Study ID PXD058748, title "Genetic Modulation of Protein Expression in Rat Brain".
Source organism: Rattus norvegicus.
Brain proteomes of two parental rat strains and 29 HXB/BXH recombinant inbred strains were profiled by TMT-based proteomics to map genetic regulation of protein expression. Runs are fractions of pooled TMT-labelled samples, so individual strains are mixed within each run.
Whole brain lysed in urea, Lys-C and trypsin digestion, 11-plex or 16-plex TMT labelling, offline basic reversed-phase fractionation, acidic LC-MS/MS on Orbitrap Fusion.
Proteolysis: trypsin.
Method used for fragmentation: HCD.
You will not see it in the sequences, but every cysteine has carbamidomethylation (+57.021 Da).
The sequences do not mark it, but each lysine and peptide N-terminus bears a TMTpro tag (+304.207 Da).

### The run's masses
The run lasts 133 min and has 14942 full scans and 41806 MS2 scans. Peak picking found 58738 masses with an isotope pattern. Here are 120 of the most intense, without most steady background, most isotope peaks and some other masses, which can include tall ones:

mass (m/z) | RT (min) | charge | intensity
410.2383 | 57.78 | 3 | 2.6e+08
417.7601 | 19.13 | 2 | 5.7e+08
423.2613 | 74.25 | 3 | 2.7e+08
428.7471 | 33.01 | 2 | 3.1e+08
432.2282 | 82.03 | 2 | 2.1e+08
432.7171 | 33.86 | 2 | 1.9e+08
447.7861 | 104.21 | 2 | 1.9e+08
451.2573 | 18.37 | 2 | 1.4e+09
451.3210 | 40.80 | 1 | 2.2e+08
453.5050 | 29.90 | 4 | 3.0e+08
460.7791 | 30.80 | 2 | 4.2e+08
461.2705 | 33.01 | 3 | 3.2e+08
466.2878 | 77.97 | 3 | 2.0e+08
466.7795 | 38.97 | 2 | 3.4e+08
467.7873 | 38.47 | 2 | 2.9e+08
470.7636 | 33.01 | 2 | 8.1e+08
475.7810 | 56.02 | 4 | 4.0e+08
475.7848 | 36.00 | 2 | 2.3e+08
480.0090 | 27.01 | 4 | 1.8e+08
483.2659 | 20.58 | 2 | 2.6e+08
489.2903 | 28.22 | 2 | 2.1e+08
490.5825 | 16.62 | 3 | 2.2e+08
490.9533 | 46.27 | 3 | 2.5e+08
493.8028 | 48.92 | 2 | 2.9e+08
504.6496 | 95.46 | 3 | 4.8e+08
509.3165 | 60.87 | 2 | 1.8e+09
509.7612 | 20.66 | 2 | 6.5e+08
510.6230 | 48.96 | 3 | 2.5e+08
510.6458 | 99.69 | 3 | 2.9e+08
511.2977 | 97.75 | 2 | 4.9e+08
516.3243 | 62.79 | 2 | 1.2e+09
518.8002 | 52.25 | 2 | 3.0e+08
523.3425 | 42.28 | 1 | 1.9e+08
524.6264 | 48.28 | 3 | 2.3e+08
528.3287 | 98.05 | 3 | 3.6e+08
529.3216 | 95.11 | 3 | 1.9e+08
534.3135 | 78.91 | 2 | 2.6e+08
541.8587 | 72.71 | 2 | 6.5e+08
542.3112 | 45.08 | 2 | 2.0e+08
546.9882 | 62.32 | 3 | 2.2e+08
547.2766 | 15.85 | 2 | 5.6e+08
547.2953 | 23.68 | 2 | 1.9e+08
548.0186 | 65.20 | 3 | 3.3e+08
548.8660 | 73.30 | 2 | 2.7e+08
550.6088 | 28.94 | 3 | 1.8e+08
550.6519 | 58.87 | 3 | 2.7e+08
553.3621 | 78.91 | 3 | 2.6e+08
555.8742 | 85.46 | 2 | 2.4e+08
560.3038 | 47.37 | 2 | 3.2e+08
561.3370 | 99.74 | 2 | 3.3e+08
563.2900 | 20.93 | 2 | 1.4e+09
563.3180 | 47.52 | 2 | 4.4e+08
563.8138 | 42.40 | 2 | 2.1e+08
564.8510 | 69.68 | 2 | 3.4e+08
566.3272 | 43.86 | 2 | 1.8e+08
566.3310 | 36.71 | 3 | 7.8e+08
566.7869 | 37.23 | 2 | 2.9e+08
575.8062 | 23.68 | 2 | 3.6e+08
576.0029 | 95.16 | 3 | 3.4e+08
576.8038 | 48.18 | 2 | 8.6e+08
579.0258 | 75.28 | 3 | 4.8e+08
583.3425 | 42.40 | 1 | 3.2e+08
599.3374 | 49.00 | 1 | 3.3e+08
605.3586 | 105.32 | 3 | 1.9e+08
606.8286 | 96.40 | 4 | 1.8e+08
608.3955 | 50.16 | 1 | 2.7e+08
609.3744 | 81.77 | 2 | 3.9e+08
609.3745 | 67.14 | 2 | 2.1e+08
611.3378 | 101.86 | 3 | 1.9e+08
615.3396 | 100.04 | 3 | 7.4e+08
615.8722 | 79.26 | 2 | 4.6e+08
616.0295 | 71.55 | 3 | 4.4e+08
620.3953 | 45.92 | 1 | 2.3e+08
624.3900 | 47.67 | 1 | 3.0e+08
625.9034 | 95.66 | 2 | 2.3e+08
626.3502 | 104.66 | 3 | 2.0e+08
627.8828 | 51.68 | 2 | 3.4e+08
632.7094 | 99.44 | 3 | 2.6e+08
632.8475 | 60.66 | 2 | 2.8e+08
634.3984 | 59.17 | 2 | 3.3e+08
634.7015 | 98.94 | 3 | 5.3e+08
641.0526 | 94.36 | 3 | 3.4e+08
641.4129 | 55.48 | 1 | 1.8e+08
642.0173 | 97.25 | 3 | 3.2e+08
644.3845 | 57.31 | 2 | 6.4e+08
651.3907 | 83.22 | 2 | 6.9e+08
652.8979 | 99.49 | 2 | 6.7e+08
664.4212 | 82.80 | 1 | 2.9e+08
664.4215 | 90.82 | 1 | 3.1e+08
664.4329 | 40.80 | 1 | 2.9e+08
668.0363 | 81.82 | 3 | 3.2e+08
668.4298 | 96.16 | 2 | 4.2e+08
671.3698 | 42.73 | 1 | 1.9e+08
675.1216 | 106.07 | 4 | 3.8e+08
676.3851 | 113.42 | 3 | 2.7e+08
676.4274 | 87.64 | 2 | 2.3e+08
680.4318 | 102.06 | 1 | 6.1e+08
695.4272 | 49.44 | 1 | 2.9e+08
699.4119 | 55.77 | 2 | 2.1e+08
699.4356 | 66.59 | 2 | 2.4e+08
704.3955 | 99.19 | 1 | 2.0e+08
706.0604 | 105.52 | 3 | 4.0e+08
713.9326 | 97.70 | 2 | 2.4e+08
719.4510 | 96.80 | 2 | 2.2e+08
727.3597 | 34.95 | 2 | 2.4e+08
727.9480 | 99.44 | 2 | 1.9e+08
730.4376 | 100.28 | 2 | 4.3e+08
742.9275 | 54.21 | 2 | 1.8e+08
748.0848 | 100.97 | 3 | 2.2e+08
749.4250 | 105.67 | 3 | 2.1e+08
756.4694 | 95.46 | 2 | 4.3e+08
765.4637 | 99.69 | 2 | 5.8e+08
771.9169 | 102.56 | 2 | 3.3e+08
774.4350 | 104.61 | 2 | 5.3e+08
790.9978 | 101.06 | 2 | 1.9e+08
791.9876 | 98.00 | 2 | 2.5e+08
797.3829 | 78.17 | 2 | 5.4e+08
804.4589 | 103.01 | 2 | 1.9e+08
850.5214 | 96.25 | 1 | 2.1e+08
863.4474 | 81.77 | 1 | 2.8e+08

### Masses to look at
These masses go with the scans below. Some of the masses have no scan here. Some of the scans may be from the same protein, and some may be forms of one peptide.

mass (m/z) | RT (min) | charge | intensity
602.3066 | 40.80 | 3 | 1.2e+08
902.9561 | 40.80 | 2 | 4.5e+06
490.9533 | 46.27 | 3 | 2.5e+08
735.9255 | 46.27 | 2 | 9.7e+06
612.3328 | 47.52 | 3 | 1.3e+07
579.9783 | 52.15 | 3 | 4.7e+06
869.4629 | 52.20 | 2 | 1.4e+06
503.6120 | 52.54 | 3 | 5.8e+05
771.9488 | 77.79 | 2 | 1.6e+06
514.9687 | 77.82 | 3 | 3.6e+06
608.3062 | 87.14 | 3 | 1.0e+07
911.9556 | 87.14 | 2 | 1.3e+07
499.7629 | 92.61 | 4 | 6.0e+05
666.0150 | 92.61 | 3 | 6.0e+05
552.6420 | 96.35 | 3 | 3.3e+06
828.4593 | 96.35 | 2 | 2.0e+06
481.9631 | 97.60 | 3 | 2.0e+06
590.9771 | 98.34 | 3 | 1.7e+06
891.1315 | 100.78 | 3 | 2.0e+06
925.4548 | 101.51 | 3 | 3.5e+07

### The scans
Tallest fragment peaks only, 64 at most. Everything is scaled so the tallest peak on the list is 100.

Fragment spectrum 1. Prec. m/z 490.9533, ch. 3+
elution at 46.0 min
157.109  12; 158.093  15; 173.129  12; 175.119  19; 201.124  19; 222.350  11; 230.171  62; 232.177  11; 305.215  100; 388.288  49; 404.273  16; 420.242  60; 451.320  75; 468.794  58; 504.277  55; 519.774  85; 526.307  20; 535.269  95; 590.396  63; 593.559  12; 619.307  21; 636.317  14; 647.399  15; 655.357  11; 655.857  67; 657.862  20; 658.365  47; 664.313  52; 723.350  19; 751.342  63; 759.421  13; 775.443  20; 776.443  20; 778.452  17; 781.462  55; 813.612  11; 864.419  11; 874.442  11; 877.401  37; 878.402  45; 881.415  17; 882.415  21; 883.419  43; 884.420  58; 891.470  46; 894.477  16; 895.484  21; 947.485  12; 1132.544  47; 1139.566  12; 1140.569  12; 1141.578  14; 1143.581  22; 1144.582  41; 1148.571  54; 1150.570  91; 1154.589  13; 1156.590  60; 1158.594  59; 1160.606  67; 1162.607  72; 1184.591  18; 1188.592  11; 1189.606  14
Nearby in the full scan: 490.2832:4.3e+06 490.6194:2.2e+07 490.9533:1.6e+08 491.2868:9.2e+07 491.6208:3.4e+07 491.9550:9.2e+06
Best match: DDESLRK - 99%
From: Rho GDP-dissociation inhibitor 1 (Arhgdia, Q5XI73)
Interpreted peaks: 305.215 intact tag | 404.273 y4++ | 420.242 b1 | 451.320 y1 | 468.794 y5++ | 526.307 y6++ | 535.269 b2 | 590.396 y2-NH3 | 636.317 a3 | 664.313 b3 | 723.350 a4 | 751.342 b4

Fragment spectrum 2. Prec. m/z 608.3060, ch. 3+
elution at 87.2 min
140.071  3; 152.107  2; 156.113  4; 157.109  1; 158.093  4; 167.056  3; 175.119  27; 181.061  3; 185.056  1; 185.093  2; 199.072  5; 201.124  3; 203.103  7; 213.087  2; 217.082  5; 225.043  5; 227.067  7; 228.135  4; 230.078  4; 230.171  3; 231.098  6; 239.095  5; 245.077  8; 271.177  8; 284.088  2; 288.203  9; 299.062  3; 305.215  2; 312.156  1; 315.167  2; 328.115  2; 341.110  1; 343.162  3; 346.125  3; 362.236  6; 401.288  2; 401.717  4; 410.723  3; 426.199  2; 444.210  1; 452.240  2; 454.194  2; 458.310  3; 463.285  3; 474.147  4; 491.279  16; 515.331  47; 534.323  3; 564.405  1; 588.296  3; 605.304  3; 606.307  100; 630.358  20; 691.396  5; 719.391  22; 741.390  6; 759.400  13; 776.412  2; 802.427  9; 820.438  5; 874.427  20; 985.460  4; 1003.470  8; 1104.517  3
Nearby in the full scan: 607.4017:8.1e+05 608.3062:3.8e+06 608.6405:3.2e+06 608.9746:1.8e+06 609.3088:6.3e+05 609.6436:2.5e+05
Best match: GEDLTEDEDGGIIR - 99%
From: Peptidyl-prolyl cis-trans isomerase FKBP4 (Fkbp4, Q9QVC8)
Interpreted peaks: 157.109 y1-H2O | 158.093 y1-NH3 | 175.119 y1 | 203.103 internal-TE-CO | 213.087 internal-TE-H2O | 217.082 internal-ED-CO | 227.067 internal-ED-H2O | 228.135 internal-GGI | 230.078 internal-DGG | 231.098 internal-TE | 245.077 internal-ED | 271.177 y2-NH3 | 288.203 y2 | 305.215 intact tag | 328.115 internal-TED-H2O | 343.162 internal-DGGI | 346.125 internal-TED | 362.236 b1 | 401.288 y3 | 458.310 y4 | 463.285 a2 | 491.279 b2 | 515.331 y5 | 588.296 b3-H2O | 606.307 b3 | 630.358 y6 | 691.396 a4 | 719.391 b4 | 741.390 y7-H2O | 759.400 y7 | 802.427 b5-H2O | 820.438 b5 | 874.427 y8 | 985.460 y9-H2O | 1003.470 y9 | 1104.517 y10

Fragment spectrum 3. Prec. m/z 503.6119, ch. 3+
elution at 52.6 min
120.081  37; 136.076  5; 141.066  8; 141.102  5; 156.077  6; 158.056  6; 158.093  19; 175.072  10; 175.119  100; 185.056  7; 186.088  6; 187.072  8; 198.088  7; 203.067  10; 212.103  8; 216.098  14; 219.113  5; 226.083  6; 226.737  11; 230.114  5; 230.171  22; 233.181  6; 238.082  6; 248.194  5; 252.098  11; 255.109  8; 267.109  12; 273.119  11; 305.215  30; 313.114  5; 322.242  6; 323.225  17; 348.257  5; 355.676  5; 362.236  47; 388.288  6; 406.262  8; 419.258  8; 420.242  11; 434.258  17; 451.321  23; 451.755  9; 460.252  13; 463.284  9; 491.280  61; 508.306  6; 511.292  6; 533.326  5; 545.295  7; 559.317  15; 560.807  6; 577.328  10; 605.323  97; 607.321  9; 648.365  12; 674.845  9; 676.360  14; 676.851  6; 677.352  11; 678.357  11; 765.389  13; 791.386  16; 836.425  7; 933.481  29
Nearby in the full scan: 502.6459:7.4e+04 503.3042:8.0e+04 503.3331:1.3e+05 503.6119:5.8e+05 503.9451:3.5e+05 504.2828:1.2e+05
Best match: DRPASAFAVDR - 99%
From: Basement membrane-specific heparan sulfate proteoglycan core protein (Lama1, D4A409)
Interpreted peaks: 120.081 immonium F | 158.093 y1-NH3 | 175.119 y1 | 212.103 internal-ASA-H2O | 230.114 internal-ASA | 273.119 y2-NH3 | 305.215 intact tag | 420.242 b1 | 451.755 b6++ | 460.252 y4 | 545.295 y10++ | 559.317 b2-NH3 | 560.807 b8++ | 607.321 y5 | 678.357 y6 | 765.389 y7 | 836.425 y8 | 933.481 y9

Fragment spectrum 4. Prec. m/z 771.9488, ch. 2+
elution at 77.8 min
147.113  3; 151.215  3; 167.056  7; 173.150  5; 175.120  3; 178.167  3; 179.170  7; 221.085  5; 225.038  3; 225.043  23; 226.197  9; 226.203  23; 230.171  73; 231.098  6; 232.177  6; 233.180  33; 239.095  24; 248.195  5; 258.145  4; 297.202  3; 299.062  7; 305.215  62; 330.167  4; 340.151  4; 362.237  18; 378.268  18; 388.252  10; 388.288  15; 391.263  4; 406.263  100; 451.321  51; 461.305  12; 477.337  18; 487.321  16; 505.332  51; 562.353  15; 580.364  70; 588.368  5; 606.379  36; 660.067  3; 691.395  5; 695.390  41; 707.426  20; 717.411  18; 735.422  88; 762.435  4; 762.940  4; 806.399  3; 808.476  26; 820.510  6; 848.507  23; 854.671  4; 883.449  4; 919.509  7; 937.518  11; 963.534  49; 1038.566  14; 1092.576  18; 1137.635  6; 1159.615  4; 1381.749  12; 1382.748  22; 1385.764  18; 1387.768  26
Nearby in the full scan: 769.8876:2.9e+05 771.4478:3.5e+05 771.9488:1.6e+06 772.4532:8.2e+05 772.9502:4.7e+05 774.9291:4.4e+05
Best match: TVTEIDEK - 99%
From: Amine oxidase (Q7TP38)
Interpreted peaks: 231.098 internal-TE | 305.215 intact tag | 330.167 internal-VTE | 378.268 a1 | 406.263 b1 | 451.321 y1 | 477.337 a2 | 487.321 b2-H2O | 505.332 b2 | 562.353 y2-H2O | 580.364 y2 | 588.368 b3-H2O | 606.379 b3 | 695.390 y3 | 707.426 a4 | 717.411 b4-H2O | 735.422 b4 | 762.940 precursor-H2O++ | 808.476 y4 | 820.510 a5 | 848.507 b5 | 919.509 y5-H2O | 937.518 y5 | 963.534 b6 | 1038.566 y6 | 1092.576 b7 | 1137.635 y7

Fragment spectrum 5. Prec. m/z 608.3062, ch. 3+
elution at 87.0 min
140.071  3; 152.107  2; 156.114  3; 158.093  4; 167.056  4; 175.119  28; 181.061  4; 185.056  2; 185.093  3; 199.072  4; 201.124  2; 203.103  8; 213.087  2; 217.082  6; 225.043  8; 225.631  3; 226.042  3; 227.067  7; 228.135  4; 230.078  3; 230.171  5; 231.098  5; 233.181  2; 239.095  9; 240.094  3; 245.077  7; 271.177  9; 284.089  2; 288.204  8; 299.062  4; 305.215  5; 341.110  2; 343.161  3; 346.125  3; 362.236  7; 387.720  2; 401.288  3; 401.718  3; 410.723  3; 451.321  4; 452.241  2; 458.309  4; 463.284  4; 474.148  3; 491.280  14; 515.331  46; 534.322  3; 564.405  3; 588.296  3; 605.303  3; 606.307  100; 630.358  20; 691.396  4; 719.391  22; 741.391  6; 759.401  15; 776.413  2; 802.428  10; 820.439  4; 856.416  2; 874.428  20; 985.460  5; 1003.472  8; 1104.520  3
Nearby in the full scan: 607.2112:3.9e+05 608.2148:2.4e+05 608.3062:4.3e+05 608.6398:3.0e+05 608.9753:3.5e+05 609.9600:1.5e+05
The same precursor as scan 2 and at about the same time. Shared peaks include scan 2's y3, y4, y5, y6, y7, y8, y9 and y10.
Best match: GEDLTEDEDGGIIR - 99%
From: Peptidyl-prolyl cis-trans isomerase FKBP4 (Fkbp4, Q9QVC8)
Interpreted peaks: 158.093 y1-NH3 | 175.119 y1 | 203.103 internal-TE-CO | 213.087 internal-TE-H2O | 217.082 internal-ED-CO | 227.067 internal-ED-H2O | 228.135 internal-GGI | 230.078 internal-DGG | 231.098 internal-TE | 245.077 internal-ED | 271.177 y2-NH3 | 288.204 y2 | 305.215 intact tag | 343.161 internal-DGGI | 346.125 internal-TED | 362.236 b1 | 401.288 y3 | 458.309 y4 | 463.284 a2 | 491.280 b2 | 515.331 y5 | 588.296 b3-H2O | 606.307 b3 | 630.358 y6 | 691.396 a4 | 719.391 b4 | 741.391 y7-H2O | 759.401 y7 | 802.428 b5-H2O | 820.439 b5 | 856.416 y8-H2O | 874.428 y8 | 985.460 y9-H2O | 1003.472 y9 | 1104.520 y10

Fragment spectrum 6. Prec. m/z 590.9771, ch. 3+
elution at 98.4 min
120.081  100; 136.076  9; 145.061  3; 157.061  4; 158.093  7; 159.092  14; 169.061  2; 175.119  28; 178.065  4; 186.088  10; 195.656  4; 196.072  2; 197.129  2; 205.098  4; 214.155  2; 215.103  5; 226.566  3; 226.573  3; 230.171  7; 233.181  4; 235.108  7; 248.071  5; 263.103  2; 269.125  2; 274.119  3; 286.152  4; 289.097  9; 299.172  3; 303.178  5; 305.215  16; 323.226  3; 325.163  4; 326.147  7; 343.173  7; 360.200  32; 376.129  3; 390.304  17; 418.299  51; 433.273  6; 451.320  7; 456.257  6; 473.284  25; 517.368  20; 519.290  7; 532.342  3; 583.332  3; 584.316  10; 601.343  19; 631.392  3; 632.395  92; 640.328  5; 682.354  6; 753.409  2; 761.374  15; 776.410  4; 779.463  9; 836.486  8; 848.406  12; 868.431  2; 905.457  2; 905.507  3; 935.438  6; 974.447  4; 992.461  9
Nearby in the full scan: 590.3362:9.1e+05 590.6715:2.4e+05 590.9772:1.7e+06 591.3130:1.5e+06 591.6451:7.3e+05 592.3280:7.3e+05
Best match: IVDFGSSCQLGQR - 99%
From: Dual specificity tyrosine-phosphorylation-regulated kinase 1A (Dyrk1a, Q63470)
Interpreted peaks: 120.081 immonium F | 145.061 internal-GS | 158.093 y1-NH3 | 175.119 y1 | 186.088 internal-GQ | 205.098 internal-FG | 215.103 internal-VD | 235.108 internal-DF-CO | 248.071 internal-SC | 263.103 internal-DF | 286.152 y2-NH3 | 289.097 internal-CQ | 299.172 internal-QLG | 303.178 y2 | 305.215 intact tag | 343.173 y3-NH3 | 360.200 y3 | 376.129 internal-SCQ | 390.304 a1 | 418.299 b1 | 456.257 y4-NH3 | 473.284 y4 | 517.368 b2 | 584.316 y5-NH3 | 601.343 y5 | 632.395 b3 | 761.374 y6 | 779.463 b4 | 836.486 b5 | 848.406 y7 | 905.507 b6-H2O | 935.438 y8 | 974.447 y9-H2O | 992.461 y9

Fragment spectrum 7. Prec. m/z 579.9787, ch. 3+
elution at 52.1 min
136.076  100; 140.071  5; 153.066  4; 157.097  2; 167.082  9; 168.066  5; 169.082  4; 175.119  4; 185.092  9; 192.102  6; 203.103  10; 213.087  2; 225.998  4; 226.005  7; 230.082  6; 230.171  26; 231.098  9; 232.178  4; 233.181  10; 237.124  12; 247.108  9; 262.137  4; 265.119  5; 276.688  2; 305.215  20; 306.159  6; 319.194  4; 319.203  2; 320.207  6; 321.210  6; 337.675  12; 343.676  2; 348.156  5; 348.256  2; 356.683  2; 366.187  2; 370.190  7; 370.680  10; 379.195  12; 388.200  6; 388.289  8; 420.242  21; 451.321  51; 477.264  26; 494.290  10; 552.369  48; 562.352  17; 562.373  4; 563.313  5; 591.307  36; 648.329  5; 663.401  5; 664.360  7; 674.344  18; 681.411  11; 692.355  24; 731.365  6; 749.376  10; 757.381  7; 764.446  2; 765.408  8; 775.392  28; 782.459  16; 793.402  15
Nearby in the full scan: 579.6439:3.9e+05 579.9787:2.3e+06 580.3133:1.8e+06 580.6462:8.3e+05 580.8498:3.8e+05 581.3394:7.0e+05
Best match: DGNTTYTETK - 99%
From: Apoptotic chromatin condensation inducer in the nucleus (Acin1, E9PST5)
Interpreted peaks: 136.076 immonium Y | 185.092 internal-TT-H2O | 203.103 internal-TT | 213.087 internal-TE-H2O | 231.098 internal-TE | 237.124 internal-TY-CO | 247.108 internal-TY-H2O | 265.119 internal-TY | 276.688 y2++ | 305.215 intact tag | 420.242 b1 | 451.321 y1 | 477.264 b2 | 552.369 y2 | 563.313 a3 | 591.307 b3 | 663.401 y3-H2O | 664.360 a4 | 674.344 b4-H2O | 681.411 y3 | 692.355 b4 | 764.446 y4-H2O | 765.408 a5 | 775.392 b5-H2O | 782.459 y4 | 793.402 b5

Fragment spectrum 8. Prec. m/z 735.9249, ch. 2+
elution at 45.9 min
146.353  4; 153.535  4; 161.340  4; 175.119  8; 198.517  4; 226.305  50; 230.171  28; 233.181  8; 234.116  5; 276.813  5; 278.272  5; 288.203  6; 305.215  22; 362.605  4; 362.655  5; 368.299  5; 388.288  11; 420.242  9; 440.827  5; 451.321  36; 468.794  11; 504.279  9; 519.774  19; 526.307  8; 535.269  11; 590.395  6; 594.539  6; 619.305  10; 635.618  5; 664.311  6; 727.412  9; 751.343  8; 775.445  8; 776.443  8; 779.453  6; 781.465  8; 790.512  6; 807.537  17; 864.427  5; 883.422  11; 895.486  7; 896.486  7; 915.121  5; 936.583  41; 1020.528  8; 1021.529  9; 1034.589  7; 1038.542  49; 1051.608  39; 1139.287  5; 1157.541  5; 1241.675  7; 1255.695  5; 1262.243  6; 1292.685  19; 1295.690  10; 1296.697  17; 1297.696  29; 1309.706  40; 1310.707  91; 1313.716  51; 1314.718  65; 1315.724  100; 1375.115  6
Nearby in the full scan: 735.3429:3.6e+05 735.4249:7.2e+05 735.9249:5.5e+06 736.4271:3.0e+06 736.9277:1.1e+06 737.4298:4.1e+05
Same neutral mass as scan 1, in a different charge state and at about the same time. Shared peaks include that scan's b1, b2, b3, b4, y1, y5++ and y6++.
Best match: DDESLRK - 98%
From: Rho GDP-dissociation inhibitor 1 (Arhgdia, Q5XI73)
Interpreted peaks: 305.215 intact tag | 420.242 b1 | 451.321 y1 | 468.794 y5++ | 526.307 y6++ | 535.269 b2 | 590.395 y2-NH3 | 664.311 b3 | 727.412 precursor-NH3++ | 751.343 b4 | 790.512 y4-NH3 | 807.537 y4 | 864.427 b5 | 936.583 y5 | 1020.528 b6 | 1021.529 b6 isotope | 1034.589 y6-NH3 | 1051.608 y6

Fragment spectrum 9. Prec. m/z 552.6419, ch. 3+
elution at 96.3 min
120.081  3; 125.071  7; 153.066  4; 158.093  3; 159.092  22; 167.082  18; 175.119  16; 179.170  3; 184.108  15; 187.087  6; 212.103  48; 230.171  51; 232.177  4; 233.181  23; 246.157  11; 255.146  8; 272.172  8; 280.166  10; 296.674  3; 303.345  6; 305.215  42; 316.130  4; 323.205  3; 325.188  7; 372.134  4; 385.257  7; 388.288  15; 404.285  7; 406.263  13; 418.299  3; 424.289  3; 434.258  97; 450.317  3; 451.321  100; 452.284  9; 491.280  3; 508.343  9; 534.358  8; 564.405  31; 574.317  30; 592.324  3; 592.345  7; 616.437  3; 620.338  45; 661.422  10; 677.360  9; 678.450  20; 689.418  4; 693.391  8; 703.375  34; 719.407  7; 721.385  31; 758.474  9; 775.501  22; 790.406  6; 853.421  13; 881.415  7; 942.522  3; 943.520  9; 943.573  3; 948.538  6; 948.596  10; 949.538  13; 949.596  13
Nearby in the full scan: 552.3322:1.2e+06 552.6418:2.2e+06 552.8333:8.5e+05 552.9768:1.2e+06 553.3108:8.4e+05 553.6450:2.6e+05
Best match: EWTCPNLK - 99%
From: Family with sequence similarity 120 member A (Fam120a, D4AB03)
Interpreted peaks: 159.092 immonium W | 184.108 internal-PN-CO | 212.103 internal-PN | 305.215 intact tag | 325.188 internal-PNL | 372.134 internal-CPN | 406.263 a1 | 434.258 b1 | 451.321 y1 | 564.405 y2 | 592.345 a2 | 620.338 b2 | 661.422 y3-NH3 | 678.450 y3 | 693.391 a3 | 703.375 b3-H2O | 721.385 b3 | 758.474 y4-NH3 | 775.501 y4 | 853.421 a4 | 881.415 b4

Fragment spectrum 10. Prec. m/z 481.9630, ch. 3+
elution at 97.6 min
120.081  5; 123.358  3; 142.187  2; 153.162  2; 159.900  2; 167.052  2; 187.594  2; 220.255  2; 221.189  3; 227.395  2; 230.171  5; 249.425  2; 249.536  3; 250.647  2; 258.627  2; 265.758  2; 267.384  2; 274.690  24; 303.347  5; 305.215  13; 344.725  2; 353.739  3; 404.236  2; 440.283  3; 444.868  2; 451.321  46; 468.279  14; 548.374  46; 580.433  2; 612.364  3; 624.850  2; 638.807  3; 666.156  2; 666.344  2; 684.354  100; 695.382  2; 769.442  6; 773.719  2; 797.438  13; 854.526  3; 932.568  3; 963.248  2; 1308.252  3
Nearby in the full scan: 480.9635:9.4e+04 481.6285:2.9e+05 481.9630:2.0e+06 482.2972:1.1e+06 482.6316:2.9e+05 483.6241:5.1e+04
Best match: YTDLVPK - 90%
From: SNW domain-containing protein 1 (Snw1, D4A8G7)
Interpreted peaks: 274.690 y2++ | 305.215 intact tag | 440.283 a1 | 451.321 y1 | 468.279 b1 | 548.374 y2 | 666.344 b3-H2O | 684.354 b3 | 769.442 a4 | 797.438 b4

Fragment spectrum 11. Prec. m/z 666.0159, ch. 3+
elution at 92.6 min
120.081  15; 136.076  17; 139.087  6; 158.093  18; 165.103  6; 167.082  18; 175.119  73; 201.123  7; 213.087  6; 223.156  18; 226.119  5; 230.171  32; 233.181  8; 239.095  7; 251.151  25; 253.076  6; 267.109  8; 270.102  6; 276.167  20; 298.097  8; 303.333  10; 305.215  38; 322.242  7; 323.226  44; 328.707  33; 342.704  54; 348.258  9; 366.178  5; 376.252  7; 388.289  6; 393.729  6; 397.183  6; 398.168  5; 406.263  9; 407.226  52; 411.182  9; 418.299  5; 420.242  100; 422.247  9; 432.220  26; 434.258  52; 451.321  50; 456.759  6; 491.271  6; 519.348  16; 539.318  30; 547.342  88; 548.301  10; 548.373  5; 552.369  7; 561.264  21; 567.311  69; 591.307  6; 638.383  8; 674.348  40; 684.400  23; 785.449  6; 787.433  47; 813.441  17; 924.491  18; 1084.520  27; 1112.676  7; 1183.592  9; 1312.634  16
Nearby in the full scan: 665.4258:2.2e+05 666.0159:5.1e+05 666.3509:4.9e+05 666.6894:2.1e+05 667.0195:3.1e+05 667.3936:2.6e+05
Best match: ELHEVCHLLEQER - 99%
From: Rab GTPase-binding effector protein 1 (Rabep1, O35550)
Interpreted peaks: 158.093 y1-NH3 | 175.119 y1 | 223.156 internal-LH-CO | 251.151 internal-LH | 267.109 internal-HE | 270.102 internal-CH-CO | 298.097 internal-CH | 305.215 intact tag | 342.704 b3++ | 366.178 internal-HEV | 406.263 a1 | 407.226 b4++ | 411.182 internal-CHL | 432.220 y3 | 434.258 b1 | 456.759 b5++ | 519.348 a2 | 547.342 b2 | 561.264 y4 | 674.348 y5 | 684.400 b3 | 785.449 a4 | 787.433 y6 | 813.441 b4 | 924.491 y7 | 1084.520 y8 | 1183.592 y9 | 1312.634 y10

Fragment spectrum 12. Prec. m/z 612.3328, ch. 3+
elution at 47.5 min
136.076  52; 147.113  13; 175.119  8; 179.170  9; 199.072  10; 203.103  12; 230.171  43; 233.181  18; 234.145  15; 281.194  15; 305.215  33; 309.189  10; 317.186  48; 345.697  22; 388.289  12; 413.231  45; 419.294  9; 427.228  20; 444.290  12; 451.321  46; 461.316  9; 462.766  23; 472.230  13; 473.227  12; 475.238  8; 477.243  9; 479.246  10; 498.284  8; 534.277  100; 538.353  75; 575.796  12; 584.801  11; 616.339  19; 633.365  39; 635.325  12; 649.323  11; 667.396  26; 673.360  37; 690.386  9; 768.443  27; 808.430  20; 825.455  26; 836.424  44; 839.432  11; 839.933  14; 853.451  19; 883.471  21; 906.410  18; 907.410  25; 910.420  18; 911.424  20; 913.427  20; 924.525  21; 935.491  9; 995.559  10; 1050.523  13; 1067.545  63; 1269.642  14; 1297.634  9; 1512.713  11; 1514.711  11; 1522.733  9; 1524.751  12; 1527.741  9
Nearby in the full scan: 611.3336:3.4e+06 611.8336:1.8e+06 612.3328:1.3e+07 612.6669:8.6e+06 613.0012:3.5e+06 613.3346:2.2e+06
Best match: RGDGYVDTESK - 99%
From: Selenoprotein W (Selenow, P63301)
Interpreted peaks: 136.076 immonium Y | 305.215 intact tag | 317.186 b3++ | 345.697 b4++ | 427.228 b5++ | 451.321 y1 | 461.316 b1 | 534.277 b7++ | 538.353 y2 | 575.796 b8-H2O++ | 584.801 b8++ | 616.339 b3-NH3 | 633.365 b3 | 649.323 b9++ | 667.396 y3 | 673.360 b4-NH3 | 690.386 b4 | 768.443 y4 | 825.455 a5 | 836.424 b5-NH3 | 853.451 b5 | 883.471 y5 | 935.491 b6-NH3 | 1050.523 b7-NH3 | 1067.545 b7 | 1269.642 a9 | 1297.634 b9

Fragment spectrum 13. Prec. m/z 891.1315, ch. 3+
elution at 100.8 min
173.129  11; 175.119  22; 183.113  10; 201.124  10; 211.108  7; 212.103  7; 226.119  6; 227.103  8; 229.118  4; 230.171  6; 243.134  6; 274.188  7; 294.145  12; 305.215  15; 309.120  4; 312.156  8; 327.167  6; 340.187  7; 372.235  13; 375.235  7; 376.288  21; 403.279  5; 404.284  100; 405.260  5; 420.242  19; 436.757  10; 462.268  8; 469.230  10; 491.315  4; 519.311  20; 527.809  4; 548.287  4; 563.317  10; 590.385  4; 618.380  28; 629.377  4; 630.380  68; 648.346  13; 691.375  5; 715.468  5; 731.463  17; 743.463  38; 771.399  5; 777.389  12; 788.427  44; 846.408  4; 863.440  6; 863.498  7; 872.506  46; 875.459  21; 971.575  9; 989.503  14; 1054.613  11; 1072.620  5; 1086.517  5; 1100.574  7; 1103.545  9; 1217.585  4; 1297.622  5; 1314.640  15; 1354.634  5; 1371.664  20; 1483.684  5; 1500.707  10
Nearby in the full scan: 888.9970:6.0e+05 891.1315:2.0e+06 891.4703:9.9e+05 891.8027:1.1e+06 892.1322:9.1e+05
Best match: VPEIEVTVEGPNNNSPQTSTVR - 99%
From: General transcription factor II-I (Gtf2i, Q5U2Y1)
Interpreted peaks: 173.129 internal-VT-CO | 175.119 y1 | 183.113 internal-VT-H2O | 201.124 internal-VT | 211.108 internal-EV-H2O | 212.103 internal-PN | 226.119 internal-PQ | 227.103 internal-PE | 229.118 internal-EV | 243.134 internal-EI | 274.188 y2 | 305.215 intact tag | 327.167 internal-PQT | 340.187 internal-PEI | 375.235 y3 | 376.288 a1 | 404.284 b1 | 462.268 y4 | 469.230 internal-PEIE | 563.317 y5 | 630.380 b3 | 691.375 y6 | 715.468 a4 | 743.463 b4 | 771.399 y7-NH3 | 788.427 y7 | 872.506 b5 | 875.459 y8 | 971.575 b6 | 989.503 y9 | 1054.613 b7-H2O | 1072.620 b7 | 1086.517 y10-NH3 | 1103.545 y10 | 1217.585 y11 | 1297.622 y12-NH3 | 1314.640 y12 | 1354.634 y13-NH3 | 1371.664 y13 | 1483.684 y14-NH3 | 1500.707 y14

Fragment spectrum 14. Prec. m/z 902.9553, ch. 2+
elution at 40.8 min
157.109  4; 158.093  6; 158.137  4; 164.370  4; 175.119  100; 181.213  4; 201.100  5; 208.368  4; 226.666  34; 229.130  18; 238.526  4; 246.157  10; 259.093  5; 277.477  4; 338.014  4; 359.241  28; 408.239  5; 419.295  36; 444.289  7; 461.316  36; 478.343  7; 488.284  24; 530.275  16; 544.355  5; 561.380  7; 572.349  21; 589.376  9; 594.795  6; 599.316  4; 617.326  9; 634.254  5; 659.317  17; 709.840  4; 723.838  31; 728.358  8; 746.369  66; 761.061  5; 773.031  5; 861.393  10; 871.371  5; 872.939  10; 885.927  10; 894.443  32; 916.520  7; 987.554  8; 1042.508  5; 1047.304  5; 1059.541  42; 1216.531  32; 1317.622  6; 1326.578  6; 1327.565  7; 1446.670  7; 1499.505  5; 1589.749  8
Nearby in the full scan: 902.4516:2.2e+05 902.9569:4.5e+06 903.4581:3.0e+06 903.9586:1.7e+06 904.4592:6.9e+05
Best match: RQPEEDEEELAR - 99%
From: AP-3 complex subunit delta-1 (Ap3d1, F7F0K5)
Interpreted peaks: 157.109 y1-H2O | 158.093 y1-NH3 | 175.119 y1 | 229.130 y2-NH3 | 246.157 y2 | 259.093 internal-EE | 359.241 y3 | 461.316 b1 | 488.284 y4 | 530.275 b6++ | 561.380 a2 | 572.349 b2-NH3 | 589.376 b2 | 594.795 b7++ | 599.316 y5-H2O | 617.326 y5 | 659.317 b8++ | 723.838 b9++ | 728.358 y6-H2O | 746.369 y6 | 861.393 y7 | 894.443 precursor-NH3++ | 1042.508 b6-NH3 | 1059.541 b6 | 1216.531 y10 | 1317.622 b8 | 1326.578 y11-H2O | 1327.565 y11-NH3 | 1446.670 b9

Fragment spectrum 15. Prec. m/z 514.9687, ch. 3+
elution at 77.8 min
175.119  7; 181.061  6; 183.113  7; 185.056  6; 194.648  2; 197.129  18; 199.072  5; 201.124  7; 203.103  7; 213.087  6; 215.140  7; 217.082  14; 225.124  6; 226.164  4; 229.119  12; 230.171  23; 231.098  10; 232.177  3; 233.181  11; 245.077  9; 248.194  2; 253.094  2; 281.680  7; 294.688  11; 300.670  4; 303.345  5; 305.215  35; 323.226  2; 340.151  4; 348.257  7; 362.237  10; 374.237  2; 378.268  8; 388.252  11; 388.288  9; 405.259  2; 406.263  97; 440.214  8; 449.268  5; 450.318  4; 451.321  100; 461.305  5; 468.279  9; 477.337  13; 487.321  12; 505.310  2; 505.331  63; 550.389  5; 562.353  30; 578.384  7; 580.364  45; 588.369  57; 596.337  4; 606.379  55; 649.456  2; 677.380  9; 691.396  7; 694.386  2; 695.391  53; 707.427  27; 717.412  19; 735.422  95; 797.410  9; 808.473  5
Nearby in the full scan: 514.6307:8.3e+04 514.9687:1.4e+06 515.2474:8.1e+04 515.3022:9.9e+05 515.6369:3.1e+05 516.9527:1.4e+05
The same neutral mass as scan 4, in a different charge state and at about the same time. Recurring here: that scan's b1, b2, b3, b4, y1, y2, y3 and y4.
Best match: TVTEIDEK - 99%
From: Amine oxidase (Q7TP38)
Interpreted peaks: 183.113 internal-VT-H2O | 201.124 internal-VT | 203.103 internal-TE-CO | 213.087 internal-TE-H2O | 217.082 internal-DE-CO | 226.164 y1++ | 229.119 internal-ID | 231.098 internal-TE | 245.077 internal-DE | 281.680 y2-H2O++ | 305.215 intact tag | 378.268 a1 | 406.263 b1 | 451.321 y1 | 477.337 a2 | 487.321 b2-H2O | 505.331 b2 | 562.353 y2-H2O | 578.384 a3 | 580.364 y2 | 588.369 b3-H2O | 606.379 b3 | 677.380 y3-H2O | 695.391 y3 | 707.427 a4 | 717.412 b4-H2O | 735.422 b4 | 808.473 y4

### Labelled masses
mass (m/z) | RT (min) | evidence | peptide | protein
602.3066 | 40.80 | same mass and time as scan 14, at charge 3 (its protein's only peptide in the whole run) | RQPEEDEEELAR | Ap3d1 (rests on one peptide)
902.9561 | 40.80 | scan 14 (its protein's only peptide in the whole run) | RQPEEDEEELAR | Ap3d1 (rests on one peptide)
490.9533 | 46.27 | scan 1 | DDESLRK | Arhgdia
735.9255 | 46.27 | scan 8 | DDESLRK | Arhgdia
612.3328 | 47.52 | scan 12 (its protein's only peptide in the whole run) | RGDGYVDTESK | Selenow (rests on one peptide)
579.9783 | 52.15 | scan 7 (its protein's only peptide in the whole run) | DGNTTYTETK | Acin1 (rests on one peptide)
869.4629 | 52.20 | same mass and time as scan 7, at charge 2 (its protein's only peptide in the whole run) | DGNTTYTETK | Acin1 (rests on one peptide)
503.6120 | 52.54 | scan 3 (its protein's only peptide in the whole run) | DRPASAFAVDR | Lama1 (rests on one peptide)
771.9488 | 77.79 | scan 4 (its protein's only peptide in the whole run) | TVTEIDEK | Amine oxidase (Q7TP38) (rests on one peptide)
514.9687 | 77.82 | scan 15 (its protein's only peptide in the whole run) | TVTEIDEK | Amine oxidase (Q7TP38) (rests on one peptide)
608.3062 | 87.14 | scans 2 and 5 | GEDLTEDEDGGIIR | Fkbp4
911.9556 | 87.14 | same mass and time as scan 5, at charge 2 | GEDLTEDEDGGIIR | Fkbp4
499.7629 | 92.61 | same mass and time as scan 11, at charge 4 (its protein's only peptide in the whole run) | ELHEVCHLLEQER | Rabep1 (rests on one peptide)
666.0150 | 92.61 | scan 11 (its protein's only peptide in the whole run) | ELHEVCHLLEQER | Rabep1 (rests on one peptide)
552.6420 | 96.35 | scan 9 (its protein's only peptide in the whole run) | EWTCPNLK | Fam120a (rests on one peptide)
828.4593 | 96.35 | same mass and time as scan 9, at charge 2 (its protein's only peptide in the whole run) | EWTCPNLK | Fam120a (rests on one peptide)
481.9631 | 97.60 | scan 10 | YTDLVPK | Snw1
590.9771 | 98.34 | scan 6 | IVDFGSSCQLGQR | Dyrk1a
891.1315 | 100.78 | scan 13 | VPEIEVTVEGPNNNSPQTSTVR | Gtf2i
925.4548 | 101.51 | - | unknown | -